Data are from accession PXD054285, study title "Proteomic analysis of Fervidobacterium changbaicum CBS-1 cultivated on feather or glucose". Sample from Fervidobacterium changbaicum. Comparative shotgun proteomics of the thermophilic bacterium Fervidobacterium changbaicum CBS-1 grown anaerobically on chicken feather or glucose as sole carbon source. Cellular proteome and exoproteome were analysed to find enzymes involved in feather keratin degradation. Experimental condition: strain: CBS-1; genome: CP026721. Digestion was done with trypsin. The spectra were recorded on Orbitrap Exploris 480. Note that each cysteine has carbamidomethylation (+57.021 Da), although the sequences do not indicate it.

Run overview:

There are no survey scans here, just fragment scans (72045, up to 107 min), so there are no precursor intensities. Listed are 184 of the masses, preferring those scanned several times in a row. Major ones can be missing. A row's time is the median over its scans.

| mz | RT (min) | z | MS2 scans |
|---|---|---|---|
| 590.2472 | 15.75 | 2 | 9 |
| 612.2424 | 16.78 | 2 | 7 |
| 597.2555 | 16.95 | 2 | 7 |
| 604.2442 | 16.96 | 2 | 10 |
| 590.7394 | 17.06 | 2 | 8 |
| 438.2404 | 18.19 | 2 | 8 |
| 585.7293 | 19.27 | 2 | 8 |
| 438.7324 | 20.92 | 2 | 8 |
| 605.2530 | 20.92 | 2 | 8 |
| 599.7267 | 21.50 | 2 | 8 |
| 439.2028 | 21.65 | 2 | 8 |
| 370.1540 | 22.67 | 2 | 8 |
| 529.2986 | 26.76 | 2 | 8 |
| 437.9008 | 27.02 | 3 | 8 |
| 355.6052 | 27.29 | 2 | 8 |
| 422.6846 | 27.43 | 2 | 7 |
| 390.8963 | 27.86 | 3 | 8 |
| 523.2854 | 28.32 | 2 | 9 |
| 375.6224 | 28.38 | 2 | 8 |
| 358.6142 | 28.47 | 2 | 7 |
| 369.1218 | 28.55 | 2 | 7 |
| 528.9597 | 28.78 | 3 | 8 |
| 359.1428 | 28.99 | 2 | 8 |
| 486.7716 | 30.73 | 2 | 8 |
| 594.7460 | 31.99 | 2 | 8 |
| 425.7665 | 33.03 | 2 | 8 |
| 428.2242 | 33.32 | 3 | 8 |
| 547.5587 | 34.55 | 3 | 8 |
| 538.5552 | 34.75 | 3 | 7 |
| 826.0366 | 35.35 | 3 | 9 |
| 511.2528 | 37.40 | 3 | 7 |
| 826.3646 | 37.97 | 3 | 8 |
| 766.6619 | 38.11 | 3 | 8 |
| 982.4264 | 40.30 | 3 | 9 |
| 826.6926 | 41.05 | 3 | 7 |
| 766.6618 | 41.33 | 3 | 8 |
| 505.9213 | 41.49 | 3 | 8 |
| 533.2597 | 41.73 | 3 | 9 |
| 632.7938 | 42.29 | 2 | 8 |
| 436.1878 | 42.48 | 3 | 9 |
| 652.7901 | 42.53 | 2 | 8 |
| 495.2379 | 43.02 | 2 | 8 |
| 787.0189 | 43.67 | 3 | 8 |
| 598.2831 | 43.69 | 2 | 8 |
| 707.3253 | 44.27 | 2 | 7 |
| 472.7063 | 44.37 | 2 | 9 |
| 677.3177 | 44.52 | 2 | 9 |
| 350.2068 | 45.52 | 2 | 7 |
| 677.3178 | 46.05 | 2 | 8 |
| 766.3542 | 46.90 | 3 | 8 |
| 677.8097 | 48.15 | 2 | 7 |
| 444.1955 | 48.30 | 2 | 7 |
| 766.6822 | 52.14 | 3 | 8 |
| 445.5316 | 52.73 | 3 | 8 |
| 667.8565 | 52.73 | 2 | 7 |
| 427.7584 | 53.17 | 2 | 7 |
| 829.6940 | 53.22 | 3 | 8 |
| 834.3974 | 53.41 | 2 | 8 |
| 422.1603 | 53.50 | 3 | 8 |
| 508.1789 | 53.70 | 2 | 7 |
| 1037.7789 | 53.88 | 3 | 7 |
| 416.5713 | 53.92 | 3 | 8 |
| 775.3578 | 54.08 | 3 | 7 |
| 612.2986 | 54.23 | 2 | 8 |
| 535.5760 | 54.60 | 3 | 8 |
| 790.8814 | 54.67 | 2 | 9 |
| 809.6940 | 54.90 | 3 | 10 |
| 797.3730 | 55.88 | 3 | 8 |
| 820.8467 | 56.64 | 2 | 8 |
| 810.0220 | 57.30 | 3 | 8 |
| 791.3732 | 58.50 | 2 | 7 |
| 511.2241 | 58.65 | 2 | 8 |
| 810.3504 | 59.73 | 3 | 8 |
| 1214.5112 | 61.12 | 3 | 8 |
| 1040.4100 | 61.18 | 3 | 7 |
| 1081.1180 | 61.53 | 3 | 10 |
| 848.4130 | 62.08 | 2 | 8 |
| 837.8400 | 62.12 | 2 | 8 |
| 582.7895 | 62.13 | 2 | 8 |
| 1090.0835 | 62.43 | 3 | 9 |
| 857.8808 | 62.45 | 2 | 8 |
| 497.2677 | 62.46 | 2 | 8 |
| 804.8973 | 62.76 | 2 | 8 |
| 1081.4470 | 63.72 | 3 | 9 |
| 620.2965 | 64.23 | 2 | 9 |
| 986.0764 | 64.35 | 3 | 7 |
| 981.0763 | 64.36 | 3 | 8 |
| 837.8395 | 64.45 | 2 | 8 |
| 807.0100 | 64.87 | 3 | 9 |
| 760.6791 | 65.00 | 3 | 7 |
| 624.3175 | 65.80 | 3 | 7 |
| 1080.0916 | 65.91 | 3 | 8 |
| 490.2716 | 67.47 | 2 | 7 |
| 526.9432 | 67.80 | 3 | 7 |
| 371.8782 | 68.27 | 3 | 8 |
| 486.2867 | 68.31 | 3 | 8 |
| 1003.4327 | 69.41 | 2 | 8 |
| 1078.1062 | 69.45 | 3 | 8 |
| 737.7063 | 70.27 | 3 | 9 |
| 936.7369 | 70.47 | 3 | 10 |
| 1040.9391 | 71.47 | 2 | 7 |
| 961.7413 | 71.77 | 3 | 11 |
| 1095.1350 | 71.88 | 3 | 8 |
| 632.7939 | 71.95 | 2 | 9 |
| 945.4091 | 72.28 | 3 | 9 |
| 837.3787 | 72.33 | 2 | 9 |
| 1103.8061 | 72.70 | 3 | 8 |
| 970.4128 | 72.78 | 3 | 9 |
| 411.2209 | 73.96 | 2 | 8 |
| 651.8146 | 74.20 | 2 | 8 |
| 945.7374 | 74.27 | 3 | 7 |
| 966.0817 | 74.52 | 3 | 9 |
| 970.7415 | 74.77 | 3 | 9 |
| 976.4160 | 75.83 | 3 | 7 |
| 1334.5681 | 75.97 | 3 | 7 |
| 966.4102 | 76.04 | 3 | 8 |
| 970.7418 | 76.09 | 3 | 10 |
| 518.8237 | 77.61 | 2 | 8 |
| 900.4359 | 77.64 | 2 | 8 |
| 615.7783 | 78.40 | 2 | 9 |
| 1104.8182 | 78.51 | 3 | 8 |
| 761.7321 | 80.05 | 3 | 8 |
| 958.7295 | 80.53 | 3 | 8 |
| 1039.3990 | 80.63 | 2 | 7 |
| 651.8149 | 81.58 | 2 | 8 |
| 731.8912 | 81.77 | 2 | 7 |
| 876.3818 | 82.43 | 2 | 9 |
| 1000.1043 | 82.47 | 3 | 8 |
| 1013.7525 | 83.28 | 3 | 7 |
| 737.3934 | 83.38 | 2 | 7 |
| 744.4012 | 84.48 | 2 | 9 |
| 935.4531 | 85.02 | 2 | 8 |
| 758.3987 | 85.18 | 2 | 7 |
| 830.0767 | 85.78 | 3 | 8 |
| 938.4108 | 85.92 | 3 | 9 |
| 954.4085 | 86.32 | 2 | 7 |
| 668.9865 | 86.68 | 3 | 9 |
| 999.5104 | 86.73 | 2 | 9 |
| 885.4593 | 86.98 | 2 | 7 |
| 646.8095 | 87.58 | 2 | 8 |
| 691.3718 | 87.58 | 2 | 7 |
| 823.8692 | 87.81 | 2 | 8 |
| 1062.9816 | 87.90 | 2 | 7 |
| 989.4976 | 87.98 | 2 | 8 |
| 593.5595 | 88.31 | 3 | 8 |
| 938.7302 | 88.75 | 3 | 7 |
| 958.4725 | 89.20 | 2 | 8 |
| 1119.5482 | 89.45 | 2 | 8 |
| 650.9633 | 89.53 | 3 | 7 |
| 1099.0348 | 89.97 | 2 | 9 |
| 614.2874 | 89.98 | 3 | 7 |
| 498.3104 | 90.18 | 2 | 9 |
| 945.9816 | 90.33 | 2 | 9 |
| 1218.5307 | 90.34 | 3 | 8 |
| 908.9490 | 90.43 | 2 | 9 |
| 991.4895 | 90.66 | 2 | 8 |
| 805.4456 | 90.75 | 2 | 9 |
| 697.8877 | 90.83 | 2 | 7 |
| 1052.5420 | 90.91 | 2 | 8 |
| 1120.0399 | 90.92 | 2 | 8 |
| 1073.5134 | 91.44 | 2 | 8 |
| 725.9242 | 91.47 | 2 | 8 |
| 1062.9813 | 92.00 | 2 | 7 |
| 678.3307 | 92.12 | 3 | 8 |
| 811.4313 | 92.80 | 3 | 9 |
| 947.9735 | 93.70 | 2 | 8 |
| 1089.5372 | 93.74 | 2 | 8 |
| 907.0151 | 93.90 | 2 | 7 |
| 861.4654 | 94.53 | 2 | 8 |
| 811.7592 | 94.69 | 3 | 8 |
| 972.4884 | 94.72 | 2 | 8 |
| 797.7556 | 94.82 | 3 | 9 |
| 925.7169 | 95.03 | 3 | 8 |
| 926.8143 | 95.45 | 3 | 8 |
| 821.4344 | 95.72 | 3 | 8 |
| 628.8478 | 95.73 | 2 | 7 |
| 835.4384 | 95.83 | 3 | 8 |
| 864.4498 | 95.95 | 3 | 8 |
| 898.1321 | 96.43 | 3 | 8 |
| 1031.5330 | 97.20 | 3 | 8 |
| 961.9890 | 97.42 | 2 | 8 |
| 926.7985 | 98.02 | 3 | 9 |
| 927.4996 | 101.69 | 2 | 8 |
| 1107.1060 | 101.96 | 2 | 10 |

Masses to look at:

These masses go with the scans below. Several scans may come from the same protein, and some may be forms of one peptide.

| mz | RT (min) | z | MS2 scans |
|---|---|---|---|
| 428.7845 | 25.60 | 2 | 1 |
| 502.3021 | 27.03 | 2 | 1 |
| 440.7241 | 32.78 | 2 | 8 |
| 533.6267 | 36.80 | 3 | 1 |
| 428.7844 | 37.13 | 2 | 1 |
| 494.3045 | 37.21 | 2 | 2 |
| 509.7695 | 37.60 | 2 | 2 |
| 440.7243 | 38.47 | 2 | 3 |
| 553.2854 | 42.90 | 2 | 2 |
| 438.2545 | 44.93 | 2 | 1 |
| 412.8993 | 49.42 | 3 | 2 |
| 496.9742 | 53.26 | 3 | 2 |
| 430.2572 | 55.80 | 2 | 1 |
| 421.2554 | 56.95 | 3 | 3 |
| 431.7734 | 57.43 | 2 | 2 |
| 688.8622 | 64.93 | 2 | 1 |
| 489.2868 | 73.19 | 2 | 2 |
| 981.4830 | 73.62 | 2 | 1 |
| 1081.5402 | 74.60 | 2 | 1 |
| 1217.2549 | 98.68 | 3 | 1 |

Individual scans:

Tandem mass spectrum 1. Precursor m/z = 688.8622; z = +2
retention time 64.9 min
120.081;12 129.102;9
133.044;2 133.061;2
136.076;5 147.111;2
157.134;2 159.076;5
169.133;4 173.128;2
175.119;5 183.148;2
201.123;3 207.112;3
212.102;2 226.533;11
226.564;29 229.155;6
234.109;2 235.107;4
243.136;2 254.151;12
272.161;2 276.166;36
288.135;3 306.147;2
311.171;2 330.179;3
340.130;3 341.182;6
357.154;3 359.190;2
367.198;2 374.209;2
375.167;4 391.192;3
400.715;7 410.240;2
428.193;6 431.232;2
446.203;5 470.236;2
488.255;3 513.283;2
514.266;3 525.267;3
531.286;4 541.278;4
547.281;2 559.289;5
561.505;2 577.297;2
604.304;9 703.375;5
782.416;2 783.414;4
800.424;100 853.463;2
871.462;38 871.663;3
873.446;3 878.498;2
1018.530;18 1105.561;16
Peaks accounted for: 175.12 -> y1 +R; 276.17 -> y2 +T; 391.19 -> y3 +D; 547.28 -> y5 +GV; 604.30 -> y6 +G; 703.38 -> y7 +V; 800.42 -> y8 +P; 400.72 -> y8^2; 871.46 -> y9 +A; 1018.53 -> y10 +F; 1105.56 -> y11 +S; 159.08 -> b2 +GT; 272.16 -> b3 +L; 359.19 -> b4 +S; 577.30 -> b6 +FA; 782.42 -> y8-18; 254.15 -> b3-18; 341.18 -> b4-18; 488.26 -> b5-18; 559.29 -> b6-18; 173.13 -> int(LS-28); 201.12 -> int(LS); 207.11 -> int(SF-28); 235.11 -> int(SF); 311.17 -> int(PVGG); 410.24 -> int(PVGGV); 525.27 -> int(PVGGVD); 120.08 -> imm F
Candidate sequences: {"GTLSFAPVGGVDTR": 0.99}

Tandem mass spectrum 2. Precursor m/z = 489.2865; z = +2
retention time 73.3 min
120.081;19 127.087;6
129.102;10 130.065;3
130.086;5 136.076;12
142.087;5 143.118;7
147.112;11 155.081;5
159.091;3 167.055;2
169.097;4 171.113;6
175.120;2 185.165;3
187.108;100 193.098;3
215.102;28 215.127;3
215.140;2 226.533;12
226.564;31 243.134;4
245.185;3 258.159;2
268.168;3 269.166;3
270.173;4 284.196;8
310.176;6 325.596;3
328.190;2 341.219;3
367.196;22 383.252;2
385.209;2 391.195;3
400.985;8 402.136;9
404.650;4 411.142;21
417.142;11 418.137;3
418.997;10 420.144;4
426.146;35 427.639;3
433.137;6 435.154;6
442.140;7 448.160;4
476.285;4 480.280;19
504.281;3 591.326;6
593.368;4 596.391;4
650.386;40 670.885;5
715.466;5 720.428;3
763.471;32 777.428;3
Peaks accounted for: 147.11 -> y1 +K; 310.18 -> y2 +Y; 367.20 -> y3 +G; 480.28 -> y4 +I; 593.37 -> y5 +I; 650.39 -> y6 +G; 763.47 -> y7 +I; 215.10 -> b2 +DV; 328.19 -> b3 +I; 385.21 -> b4 +G; 129.10 -> y1-18; 130.09 -> y1-17; 187.11 -> a2; 143.12 -> int(IG-28); 171.11 -> int(IG); 284.20 -> int(IGI); 341.22 -> int(GIIG); 136.08 -> imm Y
Candidate sequences: {"DVIGIIGYK": 0.99}

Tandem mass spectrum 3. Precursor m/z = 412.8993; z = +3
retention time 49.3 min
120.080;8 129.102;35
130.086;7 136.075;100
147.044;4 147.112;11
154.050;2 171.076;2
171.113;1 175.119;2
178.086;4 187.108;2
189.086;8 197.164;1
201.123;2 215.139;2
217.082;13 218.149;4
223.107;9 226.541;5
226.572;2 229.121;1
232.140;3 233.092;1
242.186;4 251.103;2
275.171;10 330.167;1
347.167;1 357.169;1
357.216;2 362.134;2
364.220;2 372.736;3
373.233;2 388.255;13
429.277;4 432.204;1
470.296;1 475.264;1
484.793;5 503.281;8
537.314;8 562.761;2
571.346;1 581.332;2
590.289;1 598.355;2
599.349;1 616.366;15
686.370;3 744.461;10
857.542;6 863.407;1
Peaks accounted for: 147.11 -> y1 +K; 218.15 -> y2 +A; 275.17 -> y3 +G; 388.26 -> y4 +I; 503.28 -> y5 +D; 616.37 -> y6 +I; 744.46 -> y7 +K; 372.74 -> y7^2; 857.54 -> y8 +L; 429.28 -> y8^2; 537.31 -> y10^2 +SE; 251.10 -> b2 +YS; 129.10 -> y1-18; 130.09 -> y1-17; 201.12 -> y2-17; 598.36 -> y6-18; 364.22 -> y7-17^2; 484.79 -> y9-18^2; 233.09 -> b2-18; 362.13 -> b3-18; 223.11 -> a2; 171.11 -> int(IG); 189.09 -> int(SE-28); 217.08 -> int(SE); 242.19 -> int(LK); 330.17 -> int(SEL); 357.22 -> int(KID); 470.30 -> int(LKID); 136.08 -> imm Y
Candidate sequences: {"YSELKIDIGAK": 0.99}

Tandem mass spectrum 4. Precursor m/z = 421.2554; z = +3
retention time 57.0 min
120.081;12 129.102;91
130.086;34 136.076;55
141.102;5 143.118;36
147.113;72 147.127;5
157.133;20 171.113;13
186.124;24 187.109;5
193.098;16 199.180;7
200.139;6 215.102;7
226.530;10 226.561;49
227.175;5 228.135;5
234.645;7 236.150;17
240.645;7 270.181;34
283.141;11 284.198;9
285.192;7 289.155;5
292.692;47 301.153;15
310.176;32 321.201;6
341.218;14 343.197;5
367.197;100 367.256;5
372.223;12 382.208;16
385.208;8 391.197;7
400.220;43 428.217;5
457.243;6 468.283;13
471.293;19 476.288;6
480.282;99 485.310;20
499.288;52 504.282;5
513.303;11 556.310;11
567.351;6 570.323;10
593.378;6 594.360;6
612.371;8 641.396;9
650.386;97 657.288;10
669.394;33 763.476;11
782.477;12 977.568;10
Against scan 2, this peptide measures about 284.19 Da heavier. Shared peaks include that scan's y1, y2, y3, y4, y6 and y7. Shifted by that mass: that scan's b2 to 499.29 (b5 here), b3 to 612.37 (b6 here), b4 to 669.39 (b7 here).
Peaks accounted for: 147.11 -> y1 +K; 310.18 -> y2 +Y; 367.20 -> y3 +G; 480.28 -> y4 +I; 240.65 -> y4^2; 650.39 -> y6 +GI; 763.48 -> y7 +I; 977.57 -> y9 +DV; 285.19 -> b3 +VGK; 400.22 -> b4 +D; 499.29 -> b5 +V; 612.37 -> b6 +I; 669.39 -> b7 +G; 782.48 -> b8 +I; 130.09 -> y1-17; 382.21 -> b4-18; 594.36 -> b6-18; 468.28 -> b10-17^2; 129.10 -> a2; 372.22 -> a4; 471.29 -> a5; 641.40 -> a7; 143.12 -> int(IG-28); 171.11 -> int(IG); 186.12 -> int(GK); 187.11 -> int(DV-28); 199.18 -> int(II-28); 215.10 -> int(DV); 227.18 -> int(II); 270.18 -> int(VIG); 284.20 -> int(IGI); 301.15 -> int(GKD); 341.22 -> int(GIIG); 343.20 -> int(KDV); 385.21 -> int(DVIG); 136.08 -> imm Y
Candidate sequences: {"VGKDVIGIIGYK": 0.99}

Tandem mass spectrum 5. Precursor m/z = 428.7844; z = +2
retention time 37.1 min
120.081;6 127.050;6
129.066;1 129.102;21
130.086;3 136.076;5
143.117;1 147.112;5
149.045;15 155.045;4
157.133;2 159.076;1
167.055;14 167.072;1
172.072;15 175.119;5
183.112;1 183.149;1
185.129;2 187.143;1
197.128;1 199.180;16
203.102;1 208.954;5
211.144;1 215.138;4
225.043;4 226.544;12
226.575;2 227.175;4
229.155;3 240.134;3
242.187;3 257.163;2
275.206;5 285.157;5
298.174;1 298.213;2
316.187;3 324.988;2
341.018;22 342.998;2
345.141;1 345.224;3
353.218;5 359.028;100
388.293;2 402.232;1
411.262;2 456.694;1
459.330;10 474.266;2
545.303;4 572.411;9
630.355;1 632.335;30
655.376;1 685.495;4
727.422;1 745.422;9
Peaks accounted for: 147.11 -> y1 +K; 275.21 -> y2 +K; 388.29 -> y3 +L; 459.33 -> y4 +A; 572.41 -> y5 +I; 685.50 -> y6 +L; 172.07 -> b2 +GN; 285.16 -> b3 +L; 129.10 -> y1-18; 130.09 -> y1-17; 155.05 -> b2-17; 257.16 -> a3
Candidate sequences: {"GNLIALKK": 0.99}

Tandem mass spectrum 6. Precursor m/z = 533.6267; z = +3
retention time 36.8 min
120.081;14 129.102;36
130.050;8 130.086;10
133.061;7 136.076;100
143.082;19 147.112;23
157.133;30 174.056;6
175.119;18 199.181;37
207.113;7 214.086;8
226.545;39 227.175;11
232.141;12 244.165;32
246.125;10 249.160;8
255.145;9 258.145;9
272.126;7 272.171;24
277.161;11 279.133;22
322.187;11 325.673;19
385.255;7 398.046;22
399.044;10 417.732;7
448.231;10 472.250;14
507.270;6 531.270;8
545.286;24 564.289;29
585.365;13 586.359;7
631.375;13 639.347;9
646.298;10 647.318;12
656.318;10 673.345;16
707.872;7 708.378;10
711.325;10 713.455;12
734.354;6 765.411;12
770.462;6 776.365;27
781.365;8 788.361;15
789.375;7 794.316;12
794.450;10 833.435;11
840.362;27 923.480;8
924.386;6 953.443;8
Peaks accounted for: 147.11 -> y1 +K; 244.17 -> y2 +P; 765.41 -> y7; 639.35 -> y11^2; 707.87 -> y12^2 +H; 472.25 -> y12^3; 322.19 -> b3 +AIH; 417.73 -> b7^2; 129.10 -> y1-18; 130.09 -> y1-17; 157.13 -> a2; 136.08 -> imm Y; 708.38 -> y12^2 iso1
Candidate sequences: {"AIHLQRDGYLSTPK": 0.80}

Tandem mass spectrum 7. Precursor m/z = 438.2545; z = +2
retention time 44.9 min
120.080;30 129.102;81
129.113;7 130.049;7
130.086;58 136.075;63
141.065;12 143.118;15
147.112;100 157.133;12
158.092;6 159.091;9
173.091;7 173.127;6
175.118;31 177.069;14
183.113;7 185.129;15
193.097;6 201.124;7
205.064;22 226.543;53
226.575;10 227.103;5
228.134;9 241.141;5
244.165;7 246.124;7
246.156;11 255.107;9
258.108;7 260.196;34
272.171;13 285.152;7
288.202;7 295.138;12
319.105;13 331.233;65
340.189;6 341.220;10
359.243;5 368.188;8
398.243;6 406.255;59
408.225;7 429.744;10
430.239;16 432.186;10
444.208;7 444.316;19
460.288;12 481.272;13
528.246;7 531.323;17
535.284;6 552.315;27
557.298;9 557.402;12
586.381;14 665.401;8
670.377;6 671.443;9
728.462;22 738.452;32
Peaks accounted for: 147.11 -> y1 +K; 260.20 -> y2 +L; 331.23 -> y3 +A; 444.32 -> y4 +I; 557.40 -> y5 +L; 671.44 -> y6 +N; 728.46 -> y7 +G; 205.06 -> b2 +M[Oxidation]G; 319.11 -> b3 +N; 432.19 -> b4 +L; 129.10 -> y1-18; 130.09 -> y1-17; 141.07 -> b2-64; 255.11 -> b3-64; 481.27 -> b5-64; 528.25 -> b5-17; 552.32 -> b6-64; 177.07 -> a2; 406.26 -> prec-64^2; 429.74 -> prec-17^2; 341.22 -> int(NLI)
Candidate sequences: {"M[Oxidation]GNLIALK": 0.99}

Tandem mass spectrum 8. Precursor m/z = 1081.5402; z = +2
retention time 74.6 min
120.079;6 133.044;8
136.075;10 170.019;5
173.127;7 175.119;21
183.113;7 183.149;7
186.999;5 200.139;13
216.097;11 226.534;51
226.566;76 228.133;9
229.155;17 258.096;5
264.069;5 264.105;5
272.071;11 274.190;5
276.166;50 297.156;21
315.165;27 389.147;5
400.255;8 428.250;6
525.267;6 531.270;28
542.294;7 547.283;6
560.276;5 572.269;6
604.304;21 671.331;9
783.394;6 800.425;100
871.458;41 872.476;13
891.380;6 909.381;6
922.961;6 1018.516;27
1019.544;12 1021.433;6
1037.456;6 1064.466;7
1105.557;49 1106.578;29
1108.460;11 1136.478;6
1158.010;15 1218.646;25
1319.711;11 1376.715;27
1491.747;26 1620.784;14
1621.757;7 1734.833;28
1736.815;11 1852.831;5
Relative to scan 1, the neutral mass is about 785.36 Da heavier. The peaks in common include that scan's y1, y2, y5, y6, y8, y9, y10 and y11.
Peaks accounted for: 175.12 -> y1 +R; 276.17 -> y2 +T; 547.28 -> y5 +GVD; 604.30 -> y6 +G; 800.43 -> y8 +PV; 871.46 -> y9 +A; 1018.52 -> y10 +F; 1105.56 -> y11 +S; 1218.65 -> y12 +L; 1376.72 -> y14 +GT; 1491.75 -> y15 +D; 1620.78 -> y16 +E; 1734.83 -> y17 +N; 315.17 -> b3 +VTN; 428.25 -> b4 +I; 542.29 -> b5 +N; 671.33 -> b6 +E; 783.39 -> y8-17; 183.11 -> b2-18; 297.16 -> b3-18; 525.27 -> b5-17; 173.13 -> a2; 400.26 -> a4; 200.14 -> int(NI-28); 216.10 -> int(TN); 228.13 -> int(NI); 120.08 -> imm F
Candidate sequences: {"VTNINEDGTLSFAPVGGVDTR": 0.99}

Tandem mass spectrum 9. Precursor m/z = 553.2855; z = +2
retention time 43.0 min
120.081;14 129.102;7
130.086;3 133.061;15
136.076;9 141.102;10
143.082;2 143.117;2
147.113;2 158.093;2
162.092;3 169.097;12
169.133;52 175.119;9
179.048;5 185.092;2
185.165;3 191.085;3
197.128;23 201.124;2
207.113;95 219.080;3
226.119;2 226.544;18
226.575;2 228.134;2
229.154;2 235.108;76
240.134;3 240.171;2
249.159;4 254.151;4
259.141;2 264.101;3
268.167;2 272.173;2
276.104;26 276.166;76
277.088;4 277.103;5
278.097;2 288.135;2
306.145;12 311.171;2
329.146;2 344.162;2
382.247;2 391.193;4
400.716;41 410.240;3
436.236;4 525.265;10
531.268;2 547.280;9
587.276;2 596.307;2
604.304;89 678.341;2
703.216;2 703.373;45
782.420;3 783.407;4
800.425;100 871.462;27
Compared with scan 1, this peptide measures about 271.15 Da lighter. The peaks in common include that scan's y2, y3, y5, y6, y7, y8, y8^2 and y9. Shifted by that mass: that scan's b6 to 306.15 (b3 here).
Peaks accounted for: 175.12 -> y1 +R; 276.17 -> y2 +T; 391.19 -> y3 +D; 547.28 -> y5 +GV; 604.30 -> y6 +G; 703.37 -> y7 +V; 800.43 -> y8 +P; 400.72 -> y8^2; 871.46 -> y9 +A; 436.24 -> y9^2; 235.11 -> b2 +SF; 306.15 -> b3 +A; 158.09 -> y1-17; 259.14 -> y2-17; 587.28 -> y6-17; 782.42 -> y8-18; 288.14 -> b3-18; 207.11 -> a2; 141.10 -> int(AP-28); 169.10 -> int(AP); 169.13 -> int(PV-28); 197.13 -> int(PV); 254.15 -> int(PVG); 268.17 -> int(APV); 311.17 -> int(PVGG); 329.15 -> int(GGVD); 410.24 -> int(PVGGV); 525.27 -> int(PVGGVD); 120.08 -> imm F
Candidate sequences: {"SFAPVGGVDTR": 0.99}

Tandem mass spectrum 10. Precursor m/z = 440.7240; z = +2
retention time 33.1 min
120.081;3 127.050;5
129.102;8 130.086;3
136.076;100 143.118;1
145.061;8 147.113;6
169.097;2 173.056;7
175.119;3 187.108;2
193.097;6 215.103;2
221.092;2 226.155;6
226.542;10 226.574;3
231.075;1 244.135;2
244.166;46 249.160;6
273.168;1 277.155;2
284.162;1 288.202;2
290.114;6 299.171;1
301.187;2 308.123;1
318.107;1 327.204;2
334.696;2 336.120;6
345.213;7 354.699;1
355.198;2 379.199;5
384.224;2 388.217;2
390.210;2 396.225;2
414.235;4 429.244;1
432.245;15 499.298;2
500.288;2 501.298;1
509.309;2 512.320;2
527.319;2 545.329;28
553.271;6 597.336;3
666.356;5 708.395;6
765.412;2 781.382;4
Peaks accounted for: 147.11 -> y1 +K; 244.17 -> y2 +P; 345.21 -> y3 +T; 432.25 -> y4 +S; 545.33 -> y5 +L; 273.17 -> y5^2; 708.40 -> y6 +Y; 354.70 -> y6^2; 765.41 -> y7 +G; 173.06 -> b2 +DG; 336.12 -> b3 +Y; 129.10 -> y1-18; 130.09 -> y1-17; 226.16 -> y2-18; 327.20 -> y3-18; 414.24 -> y4-18; 527.32 -> y5-18; 318.11 -> b3-18; 145.06 -> a2; 308.12 -> a3; 193.10 -> int(GY-28); 221.09 -> int(GY); 249.16 -> int(YL-28); 277.16 -> int(YL); 136.08 -> imm Y
Candidate sequences: {"DGYLSTPK": 0.99}

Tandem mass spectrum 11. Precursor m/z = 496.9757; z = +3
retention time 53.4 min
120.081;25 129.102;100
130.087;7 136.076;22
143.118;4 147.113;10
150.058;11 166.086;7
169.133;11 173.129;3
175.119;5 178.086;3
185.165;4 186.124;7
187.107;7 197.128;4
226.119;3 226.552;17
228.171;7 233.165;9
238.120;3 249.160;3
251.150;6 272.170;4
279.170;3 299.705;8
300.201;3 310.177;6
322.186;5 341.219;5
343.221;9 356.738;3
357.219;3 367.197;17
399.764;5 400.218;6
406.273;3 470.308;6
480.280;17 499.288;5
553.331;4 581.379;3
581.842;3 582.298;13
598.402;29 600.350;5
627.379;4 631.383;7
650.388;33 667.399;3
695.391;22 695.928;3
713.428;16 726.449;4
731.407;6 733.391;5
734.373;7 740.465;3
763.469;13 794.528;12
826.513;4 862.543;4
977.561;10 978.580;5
Compared with scan 4, this peptide measures about 227.16 Da heavier. The peaks in common include scan 4's y1, y2, y3, y4, y6, y7 and y9. Moved by the same mass: that scan's b4 to 627.38 (b6 here), b5 to 726.45 (b7 here).
Peaks accounted for: 147.11 -> y1 +K; 310.18 -> y2 +Y; 367.20 -> y3 +G; 480.28 -> y4 +I; 650.39 -> y6 +GI; 763.47 -> y7 +I; 862.54 -> y8 +V; 977.56 -> y9 +D; 553.33 -> y10^2 +K; 581.84 -> y11^2 +G; 631.38 -> y12^2 +V; 228.17 -> b2 +VK; 627.38 -> b6; 726.45 -> b7 +V; 129.10 -> y1-18; 130.09 -> y1-17; 581.38 -> b12-18^2; 341.22 -> int(GIIG); 400.22 -> int(VGKD); 136.08 -> imm Y
Candidate sequences: {"VKVGKDVIGIIGYK": 0.99}

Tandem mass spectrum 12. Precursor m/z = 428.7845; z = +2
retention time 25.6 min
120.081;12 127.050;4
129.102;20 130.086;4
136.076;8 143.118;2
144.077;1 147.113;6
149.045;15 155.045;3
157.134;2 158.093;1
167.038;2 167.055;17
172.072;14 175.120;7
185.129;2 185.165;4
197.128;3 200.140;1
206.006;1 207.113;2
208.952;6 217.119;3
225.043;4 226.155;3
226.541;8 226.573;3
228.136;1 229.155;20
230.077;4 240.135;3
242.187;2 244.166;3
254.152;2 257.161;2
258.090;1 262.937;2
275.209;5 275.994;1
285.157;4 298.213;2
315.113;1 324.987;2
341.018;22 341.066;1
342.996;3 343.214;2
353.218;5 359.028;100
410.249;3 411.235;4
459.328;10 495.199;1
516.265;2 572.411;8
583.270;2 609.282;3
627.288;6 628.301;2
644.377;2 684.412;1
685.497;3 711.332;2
The same precursor as scan 5, but 12 min earlier. Shared peaks include scan 5's b2, b3, y1, y2, y4, y5 and y6.
Peaks accounted for: 147.11 -> y1 +K; 275.21 -> y2 +K; 459.33 -> y4 +AL; 572.41 -> y5 +I; 685.50 -> y6 +L; 172.07 -> b2 +GN; 285.16 -> b3 +L; 129.10 -> y1-18; 130.09 -> y1-17; 155.05 -> b2-17; 144.08 -> a2; 257.16 -> a3
Candidate sequences: {"GNLIALKK": 0.98}

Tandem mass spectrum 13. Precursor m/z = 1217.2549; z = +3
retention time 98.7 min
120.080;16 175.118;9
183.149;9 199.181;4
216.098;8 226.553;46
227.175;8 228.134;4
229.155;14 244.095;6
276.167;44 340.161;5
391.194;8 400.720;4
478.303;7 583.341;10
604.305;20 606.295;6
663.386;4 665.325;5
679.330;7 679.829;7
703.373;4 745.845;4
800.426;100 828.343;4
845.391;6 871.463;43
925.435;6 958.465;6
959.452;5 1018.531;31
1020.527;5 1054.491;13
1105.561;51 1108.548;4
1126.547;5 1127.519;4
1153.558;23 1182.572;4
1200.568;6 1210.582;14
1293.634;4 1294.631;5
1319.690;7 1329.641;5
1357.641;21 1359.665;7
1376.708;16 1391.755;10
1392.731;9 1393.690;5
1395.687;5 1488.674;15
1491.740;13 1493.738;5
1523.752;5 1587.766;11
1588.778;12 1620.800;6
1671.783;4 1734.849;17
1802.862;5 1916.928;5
Against scan 8, this peptide measures about 1487.68 Da heavier. The peaks in common include scan 8's y8, y9, y10, y11, y14, y15, y16 and y17. Shifted by that mass: that scan's b3 to 1802.86 (b16 here).
Peaks accounted for: 175.12 -> y1 +R; 276.17 -> y2 +T; 391.19 -> y3 +D; 604.31 -> y6 +GGV; 703.37 -> y7 +V; 800.43 -> y8 +P; 400.72 -> y8^2; 871.46 -> y9 +A; 1018.53 -> y10 +F; 1105.56 -> y11 +S; 1319.69 -> y13 +TL; 1376.71 -> y14 +G; 1491.74 -> y15 +D; 1620.80 -> y16 +E; 1734.85 -> y17 +N; 227.18 -> b2 +IL; 663.39 -> b6; 925.44 -> b8 +M[Oxidation]D; 1054.49 -> b9 +E; 1153.56 -> b10 +V; 1210.58 -> b11 +G; 1357.64 -> b12 +F; 679.33 -> b12^2; 1488.67 -> b13 +M; 1587.77 -> b14 +V; 1802.86 -> b16 +TN; 958.47 -> b17^2 +I; 1523.75 -> b28^2; 1359.67 -> y14-17; 199.18 -> a2; 216.10 -> int(TN); 228.13 -> int(NI); 244.10 -> int(NE); 120.08 -> imm F; 679.83 -> b12^2 iso1; 1588.78 -> b14 iso1
Candidate sequences: {"ILLDAHM[Oxidation]DEVGFMVTNINEDGTLSFAPVGGVDTR": 0.99}

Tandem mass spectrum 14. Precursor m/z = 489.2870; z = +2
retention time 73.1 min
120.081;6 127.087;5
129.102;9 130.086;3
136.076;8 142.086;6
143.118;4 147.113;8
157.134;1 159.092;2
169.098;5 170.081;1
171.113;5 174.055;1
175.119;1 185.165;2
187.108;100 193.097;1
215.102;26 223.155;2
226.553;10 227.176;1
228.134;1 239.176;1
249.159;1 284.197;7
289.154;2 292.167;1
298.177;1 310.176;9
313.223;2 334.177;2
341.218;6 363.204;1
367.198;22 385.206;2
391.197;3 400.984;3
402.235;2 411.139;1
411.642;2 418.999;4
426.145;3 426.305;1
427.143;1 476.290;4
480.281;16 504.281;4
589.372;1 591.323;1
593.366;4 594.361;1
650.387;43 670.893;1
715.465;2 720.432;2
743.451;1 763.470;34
The same precursor as scan 2 and at about the same time. Recurring here: that scan's b4, y1, y2, y3, y4, y5, y6 and y7.
Peaks accounted for: 147.11 -> y1 +K; 310.18 -> y2 +Y; 367.20 -> y3 +G; 480.28 -> y4 +I; 593.37 -> y5 +I; 650.39 -> y6 +G; 763.47 -> y7 +I; 215.10 -> b2 +DV; 385.21 -> b4 +IG; 129.10 -> y1-18; 130.09 -> y1-17; 292.17 -> y2-18; 187.11 -> a2; 143.12 -> int(IG-28); 171.11 -> int(IG); 227.18 -> int(II); 284.20 -> int(IGI); 334.18 -> int(IGY); 341.22 -> int(GIIG); 136.08 -> imm Y
Candidate sequences: {"DVIGIIGYK": 0.99}

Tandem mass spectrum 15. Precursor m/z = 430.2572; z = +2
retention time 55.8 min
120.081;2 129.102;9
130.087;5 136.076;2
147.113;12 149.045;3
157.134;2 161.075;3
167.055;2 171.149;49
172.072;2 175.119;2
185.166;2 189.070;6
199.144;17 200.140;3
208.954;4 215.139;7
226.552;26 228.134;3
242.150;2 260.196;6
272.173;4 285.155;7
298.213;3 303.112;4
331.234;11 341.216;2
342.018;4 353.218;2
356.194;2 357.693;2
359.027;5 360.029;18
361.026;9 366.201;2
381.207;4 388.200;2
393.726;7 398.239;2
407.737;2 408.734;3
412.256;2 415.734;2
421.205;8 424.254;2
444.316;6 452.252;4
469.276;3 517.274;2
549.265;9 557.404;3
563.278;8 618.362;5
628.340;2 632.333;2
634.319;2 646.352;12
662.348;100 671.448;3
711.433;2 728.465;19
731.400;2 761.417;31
Relative to scan 7, the neutral mass is about 15.99 Da lighter. Shared peaks include scan 7's y1, y2, y3, y4, y5, y6 and y7. Shifted by that mass: that scan's b2 to 189.07, b3 to 303.11.
Peaks accounted for: 147.11 -> y1 +K; 260.20 -> y2 +L; 331.23 -> y3 +A; 444.32 -> y4 +I; 557.40 -> y5 +L; 671.45 -> y6 +N; 728.47 -> y7 +G; 189.07 -> b2 +MG; 303.11 -> b3 +N; 129.10 -> y1-18; 130.09 -> y1-17; 711.43 -> y7-17; 161.08 -> a2
Candidate sequences: {"MGNLIALK": 0.99}

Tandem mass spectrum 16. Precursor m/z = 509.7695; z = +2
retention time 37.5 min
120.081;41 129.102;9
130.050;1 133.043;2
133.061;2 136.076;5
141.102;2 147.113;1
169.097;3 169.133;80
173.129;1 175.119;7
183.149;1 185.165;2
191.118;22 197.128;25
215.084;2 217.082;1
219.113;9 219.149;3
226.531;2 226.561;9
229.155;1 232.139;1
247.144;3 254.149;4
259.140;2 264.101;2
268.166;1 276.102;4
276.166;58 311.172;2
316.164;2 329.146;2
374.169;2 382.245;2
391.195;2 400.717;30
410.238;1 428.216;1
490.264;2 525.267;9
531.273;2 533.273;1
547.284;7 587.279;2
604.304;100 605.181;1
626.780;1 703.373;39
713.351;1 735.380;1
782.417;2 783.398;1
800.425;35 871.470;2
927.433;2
Compared with scan 9, the neutral mass is about 87.03 Da lighter. The peaks in common include scan 9's y2, y3, y5, y6, y7, y8, y8^2 and y9. Moved by the same mass: that scan's b3 to 219.11 (b2 here).
Peaks accounted for: 175.12 -> y1 +R; 276.17 -> y2 +T; 391.20 -> y3 +D; 490.26 -> y4 +V; 547.28 -> y5 +G; 604.30 -> y6 +G; 703.37 -> y7 +V; 800.43 -> y8 +P; 400.72 -> y8^2; 871.47 -> y9 +A; 219.11 -> b2 +FA; 316.16 -> b3 +P; 259.14 -> y2-17; 374.17 -> y3-17; 587.28 -> y6-17; 782.42 -> y8-18; 783.40 -> y8-17; 191.12 -> a2; 141.10 -> int(AP-28); 169.10 -> int(AP); 169.13 -> int(PV-28); 197.13 -> int(PV); 217.08 -> int(DT); 254.15 -> int(PVG); 268.17 -> int(APV); 311.17 -> int(PVGG); 329.15 -> int(GGVD); 410.24 -> int(PVGGV); 525.27 -> int(PVGGVD); 120.08 -> imm F
Candidate sequences: {"FAPVGGVDTR": 0.99}

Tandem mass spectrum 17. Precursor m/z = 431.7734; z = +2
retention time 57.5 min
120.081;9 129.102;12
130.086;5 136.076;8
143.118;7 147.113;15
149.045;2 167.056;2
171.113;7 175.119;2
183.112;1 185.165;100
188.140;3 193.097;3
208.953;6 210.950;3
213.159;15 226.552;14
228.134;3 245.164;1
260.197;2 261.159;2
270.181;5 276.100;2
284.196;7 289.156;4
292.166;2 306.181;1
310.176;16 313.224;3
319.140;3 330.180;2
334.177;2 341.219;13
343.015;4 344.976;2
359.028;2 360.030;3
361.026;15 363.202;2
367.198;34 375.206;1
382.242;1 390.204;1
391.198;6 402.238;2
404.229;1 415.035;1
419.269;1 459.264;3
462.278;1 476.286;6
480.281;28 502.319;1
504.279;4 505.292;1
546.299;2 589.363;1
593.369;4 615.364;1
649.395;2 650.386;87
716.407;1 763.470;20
Compared with scan 2, this peptide measures about 115.03 Da lighter. Shared peaks include scan 2's y1, y2, y3, y4, y5, y6 and y7. Moved by the same mass: scan 2's b3 to 213.16 (b2 here), b4 to 270.18 (b3 here).
Peaks accounted for: 147.11 -> y1 +K; 310.18 -> y2 +Y; 367.20 -> y3 +G; 480.28 -> y4 +I; 593.37 -> y5 +I; 650.39 -> y6 +G; 763.47 -> y7 +I; 382.24 -> y7^2; 213.16 -> b2 +VI; 270.18 -> b3 +G; 129.10 -> y1-18; 130.09 -> y1-17; 292.17 -> y2-18; 185.17 -> a2; 143.12 -> int(IG-28); 171.11 -> int(IG); 284.20 -> int(IGI); 334.18 -> int(IGY); 341.22 -> int(GIIG); 136.08 -> imm Y
Candidate sequences: {"VIGIIGYK": 0.99}

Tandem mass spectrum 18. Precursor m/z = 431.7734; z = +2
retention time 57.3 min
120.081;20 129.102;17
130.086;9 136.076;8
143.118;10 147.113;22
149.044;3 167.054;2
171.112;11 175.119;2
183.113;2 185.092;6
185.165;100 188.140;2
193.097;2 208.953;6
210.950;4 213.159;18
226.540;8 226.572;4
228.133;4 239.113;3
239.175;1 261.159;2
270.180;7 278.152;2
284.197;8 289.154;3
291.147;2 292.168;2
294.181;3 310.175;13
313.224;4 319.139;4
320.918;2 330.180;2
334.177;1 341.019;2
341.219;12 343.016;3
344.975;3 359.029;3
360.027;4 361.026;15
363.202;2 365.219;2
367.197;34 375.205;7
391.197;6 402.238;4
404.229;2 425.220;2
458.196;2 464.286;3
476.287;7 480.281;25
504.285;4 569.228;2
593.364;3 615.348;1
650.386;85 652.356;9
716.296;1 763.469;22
Same precursor as scan 17 and at about the same time. Recurring here: that scan's b3, y1, y2, y3, y4, y5, y6 and y7.
Peaks accounted for: 147.11 -> y1 +K; 310.18 -> y2 +Y; 367.20 -> y3 +G; 480.28 -> y4 +I; 593.36 -> y5 +I; 650.39 -> y6 +G; 763.47 -> y7 +I; 213.16 -> b2 +VI; 270.18 -> b3 +G; 129.10 -> y1-18; 130.09 -> y1-17; 185.17 -> a2; 143.12 -> int(IG-28); 171.11 -> int(IG); 284.20 -> int(IGI); 334.18 -> int(IGY); 341.22 -> int(GIIG); 136.08 -> imm Y
Candidate sequences: {"VIGIIGYK": 0.99}

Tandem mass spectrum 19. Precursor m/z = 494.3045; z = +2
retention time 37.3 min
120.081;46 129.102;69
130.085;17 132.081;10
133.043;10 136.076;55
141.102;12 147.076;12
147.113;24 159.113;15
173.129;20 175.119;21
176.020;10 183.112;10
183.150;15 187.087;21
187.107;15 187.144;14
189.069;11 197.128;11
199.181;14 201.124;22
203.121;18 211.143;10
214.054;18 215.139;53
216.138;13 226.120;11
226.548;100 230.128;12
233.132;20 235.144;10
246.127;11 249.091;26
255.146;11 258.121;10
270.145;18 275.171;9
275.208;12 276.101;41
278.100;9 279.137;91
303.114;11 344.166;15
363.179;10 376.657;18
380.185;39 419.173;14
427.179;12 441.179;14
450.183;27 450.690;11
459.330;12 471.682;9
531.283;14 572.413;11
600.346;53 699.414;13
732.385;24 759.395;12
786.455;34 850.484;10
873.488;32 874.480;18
Relative to scan 15, the neutral mass is about 128.09 Da heavier. The peaks in common include scan 15's b2, b3 and y1. Shifted by that mass: that scan's y3 to 459.33 (y4 here), y4 to 572.41 (y5 here).
Peaks accounted for: 147.11 -> y1 +K; 275.21 -> y2 +K; 459.33 -> y4 +AL; 572.41 -> y5 +I; 189.07 -> b2 +MG; 303.11 -> b3 +N; 129.10 -> y1-18; 130.09 -> y1-17
Candidate sequences: {"MGNLIALKK": 0.90}

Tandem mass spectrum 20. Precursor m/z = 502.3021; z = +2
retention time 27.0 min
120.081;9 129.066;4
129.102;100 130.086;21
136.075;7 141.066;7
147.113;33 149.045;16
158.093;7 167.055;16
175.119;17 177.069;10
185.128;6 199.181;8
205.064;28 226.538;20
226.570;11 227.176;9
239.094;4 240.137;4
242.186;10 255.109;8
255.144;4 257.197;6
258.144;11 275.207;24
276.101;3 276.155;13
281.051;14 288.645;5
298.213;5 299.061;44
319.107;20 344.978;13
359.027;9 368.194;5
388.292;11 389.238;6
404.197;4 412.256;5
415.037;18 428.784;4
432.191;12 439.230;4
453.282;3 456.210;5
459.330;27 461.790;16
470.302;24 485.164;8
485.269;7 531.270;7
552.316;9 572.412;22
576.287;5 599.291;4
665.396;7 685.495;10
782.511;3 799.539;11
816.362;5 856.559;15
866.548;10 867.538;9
Against scan 19, this peptide measures about 16.00 Da heavier. Recurring here: scan 19's y1, y2, y4 and y5. Shifted by that mass: scan 19's b2 to 205.06, b3 to 319.11.
Peaks accounted for: 147.11 -> y1 +K; 275.21 -> y2 +K; 388.29 -> y3 +L; 459.33 -> y4 +A; 572.41 -> y5 +I; 685.50 -> y6 +L; 799.54 -> y7 +N; 856.56 -> y8 +G; 428.78 -> y8^2; 205.06 -> b2 +M[Oxidation]G; 319.11 -> b3 +N; 432.19 -> b4 +L; 129.10 -> y1-18; 130.09 -> y1-17; 257.20 -> y2-18; 782.51 -> y7-17; 141.07 -> b2-64; 255.11 -> b3-64; 368.19 -> b4-64; 552.32 -> b6-64; 599.29 -> b6-17; 665.40 -> b7-64; 177.07 -> a2; 404.20 -> a4; 470.30 -> prec-64^2; 298.21 -> int(LIA); 412.26 -> int(NLIA)
Candidate sequences: {"M[Oxidation]GNLIALKK": 0.99}

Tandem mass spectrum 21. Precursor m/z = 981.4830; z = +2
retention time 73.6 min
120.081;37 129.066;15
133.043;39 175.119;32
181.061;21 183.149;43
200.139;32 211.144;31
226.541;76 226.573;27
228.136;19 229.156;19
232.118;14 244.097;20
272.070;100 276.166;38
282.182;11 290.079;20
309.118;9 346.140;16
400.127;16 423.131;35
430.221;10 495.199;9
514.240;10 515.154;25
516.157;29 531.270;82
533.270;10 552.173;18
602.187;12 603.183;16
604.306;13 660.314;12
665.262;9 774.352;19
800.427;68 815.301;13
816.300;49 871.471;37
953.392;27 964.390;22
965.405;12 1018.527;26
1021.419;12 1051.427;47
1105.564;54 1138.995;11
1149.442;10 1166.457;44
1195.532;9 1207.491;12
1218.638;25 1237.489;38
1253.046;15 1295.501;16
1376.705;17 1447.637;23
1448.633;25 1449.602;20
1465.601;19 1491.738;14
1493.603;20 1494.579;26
Relative to scan 8, the neutral mass is about 200.11 Da lighter. Recurring here: scan 8's y6, y8, y9, y10, y11, y12, y14 and y15. Shifted by that mass: that scan's b4 to 228.14 (b2 here).
Peaks accounted for: 175.12 -> y1 +R; 276.17 -> y2 +T; 604.31 -> y6; 800.43 -> y8 +PV; 871.47 -> y9 +A; 1018.53 -> y10 +F; 1105.56 -> y11 +S; 1218.64 -> y12 +L; 1376.71 -> y14 +GT; 1491.74 -> y15 +D; 228.14 -> b2 +NI; 200.14 -> a2; 120.08 -> imm F
Candidate sequences: {"NINEDGTLSFAPVGGVDTR": 0.99}

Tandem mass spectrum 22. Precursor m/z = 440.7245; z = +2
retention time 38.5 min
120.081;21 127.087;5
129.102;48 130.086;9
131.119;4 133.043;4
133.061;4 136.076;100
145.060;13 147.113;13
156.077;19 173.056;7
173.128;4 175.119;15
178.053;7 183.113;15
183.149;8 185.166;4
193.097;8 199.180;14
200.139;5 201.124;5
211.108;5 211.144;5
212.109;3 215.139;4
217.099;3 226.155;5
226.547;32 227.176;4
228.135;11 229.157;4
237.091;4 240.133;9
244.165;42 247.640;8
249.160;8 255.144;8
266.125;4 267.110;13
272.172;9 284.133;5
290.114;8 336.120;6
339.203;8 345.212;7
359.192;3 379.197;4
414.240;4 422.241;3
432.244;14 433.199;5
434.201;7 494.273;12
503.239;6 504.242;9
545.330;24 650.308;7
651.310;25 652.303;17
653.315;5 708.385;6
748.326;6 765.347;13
Same precursor as scan 10, but 5 min later. Shared peaks include scan 10's b2, b3, y1, y2, y3, y4, y5 and y6.
Peaks accounted for: 147.11 -> y1 +K; 244.17 -> y2 +P; 345.21 -> y3 +T; 432.24 -> y4 +S; 545.33 -> y5 +L; 708.39 -> y6 +Y; 173.06 -> b2 +DG; 336.12 -> b3 +Y; 129.10 -> y1-18; 130.09 -> y1-17; 226.16 -> y2-18; 414.24 -> y4-18; 145.06 -> a2; 136.08 -> imm Y
Candidate sequences: {"DGYLSTPK": 0.99}

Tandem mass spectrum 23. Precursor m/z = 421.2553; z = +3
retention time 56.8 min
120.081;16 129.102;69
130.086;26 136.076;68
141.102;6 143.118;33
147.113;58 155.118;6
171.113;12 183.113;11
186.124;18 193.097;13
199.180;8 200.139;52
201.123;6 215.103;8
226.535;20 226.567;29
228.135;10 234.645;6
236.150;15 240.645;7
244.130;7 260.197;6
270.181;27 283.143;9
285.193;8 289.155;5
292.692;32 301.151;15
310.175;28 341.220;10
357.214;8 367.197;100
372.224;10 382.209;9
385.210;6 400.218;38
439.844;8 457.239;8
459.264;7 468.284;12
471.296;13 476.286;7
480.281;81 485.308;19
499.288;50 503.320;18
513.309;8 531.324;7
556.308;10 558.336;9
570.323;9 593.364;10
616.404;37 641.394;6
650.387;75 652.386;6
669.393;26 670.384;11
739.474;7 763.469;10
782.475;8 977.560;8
The same precursor as scan 4 and at about the same time. The peaks in common include scan 4's y1, y2, y3, y4, y4^2, y6, y7 and y9.
Peaks accounted for: 147.11 -> y1 +K; 310.18 -> y2 +Y; 367.20 -> y3 +G; 480.28 -> y4 +I; 240.65 -> y4^2; 593.36 -> y5 +I; 650.39 -> y6 +G; 763.47 -> y7 +I; 977.56 -> y9 +DV; 285.19 -> b3 +VGK; 400.22 -> b4 +D; 499.29 -> b5 +V; 669.39 -> b7 +IG; 782.48 -> b8 +I; 130.09 -> y1-17; 382.21 -> b4-18; 468.28 -> b10-17^2; 129.10 -> a2; 372.22 -> a4; 641.39 -> a7; 143.12 -> int(IG-28); 171.11 -> int(IG); 186.12 -> int(GK); 215.10 -> int(DV); 244.13 -> int(KD); 270.18 -> int(VIG); 301.15 -> int(GKD); 341.22 -> int(GIIG); 385.21 -> int(DVIG); 136.08 -> imm Y
Candidate sequences: {"VGKDVIGIIGYK": 0.99}

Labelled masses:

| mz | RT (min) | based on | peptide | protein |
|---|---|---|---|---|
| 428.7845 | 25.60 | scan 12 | GNLIALKK | M42 family peptidase (A0ABX5QRI4) |
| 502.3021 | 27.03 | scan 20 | M[Oxidation]GNLIALKK | M42 family peptidase (A0ABX5QRI4) |
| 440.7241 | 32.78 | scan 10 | DGYLSTPK | M42 family peptidase (A0ABX5QRI4) |
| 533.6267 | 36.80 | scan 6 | AIHLQRDGYLSTPK (uncertain) | M42 family peptidase (A0ABX5QRI4), if the peptide is right |
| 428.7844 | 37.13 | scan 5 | GNLIALKK | M42 family peptidase (A0ABX5QRI4) |
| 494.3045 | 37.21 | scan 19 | MGNLIALKK | M42 family peptidase (A0ABX5QRI4) |
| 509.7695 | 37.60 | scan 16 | FAPVGGVDTR | M42 family peptidase (A0ABX5QRI4) |
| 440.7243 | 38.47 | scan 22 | DGYLSTPK | M42 family peptidase (A0ABX5QRI4) |
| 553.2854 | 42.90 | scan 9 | SFAPVGGVDTR | M42 family peptidase (A0ABX5QRI4) |
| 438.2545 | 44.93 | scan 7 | M[Oxidation]GNLIALK | M42 family peptidase (A0ABX5QRI4) |
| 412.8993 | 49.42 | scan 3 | YSELKIDIGAK | M42 family peptidase (A0ABX5QRI4) |
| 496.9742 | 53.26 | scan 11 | VKVGKDVIGIIGYK | M42 family peptidase (A0ABX5QRI4) |
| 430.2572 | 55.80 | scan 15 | MGNLIALK | M42 family peptidase (A0ABX5QRI4) |
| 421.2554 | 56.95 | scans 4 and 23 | VGKDVIGIIGYK | M42 family peptidase (A0ABX5QRI4) |
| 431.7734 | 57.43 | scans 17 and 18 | VIGIIGYK | M42 family peptidase (A0ABX5QRI4) |
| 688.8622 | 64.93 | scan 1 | GTLSFAPVGGVDTR | M42 family peptidase (A0ABX5QRI4) |
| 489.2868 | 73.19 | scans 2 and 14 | DVIGIIGYK | M42 family peptidase (A0ABX5QRI4) |
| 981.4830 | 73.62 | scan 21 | NINEDGTLSFAPVGGVDTR | M42 family peptidase (A0ABX5QRI4) |
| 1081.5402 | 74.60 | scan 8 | VTNINEDGTLSFAPVGGVDTR | M42 family peptidase (A0ABX5QRI4) |
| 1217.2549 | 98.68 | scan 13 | ILLDAHM[Oxidation]DEVGFMVTNINEDGTLSFAPVGGVDTR | M42 family peptidase (A0ABX5QRI4) |

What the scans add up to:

- Scans 1, 2, 3, 4, 5, 7, 8, 9, 10, 11, 12, 13, 14, 15, 16, 17, 18, 19, 20, 21, 22 and 23: 15 peptides of M42 family peptidase (CBS1_04250, A0ABX5QRI4). These scans cover residues 41-49, 57-90, 97-110 and 117-135 of its 335 residues. Scan 6 may belong here too.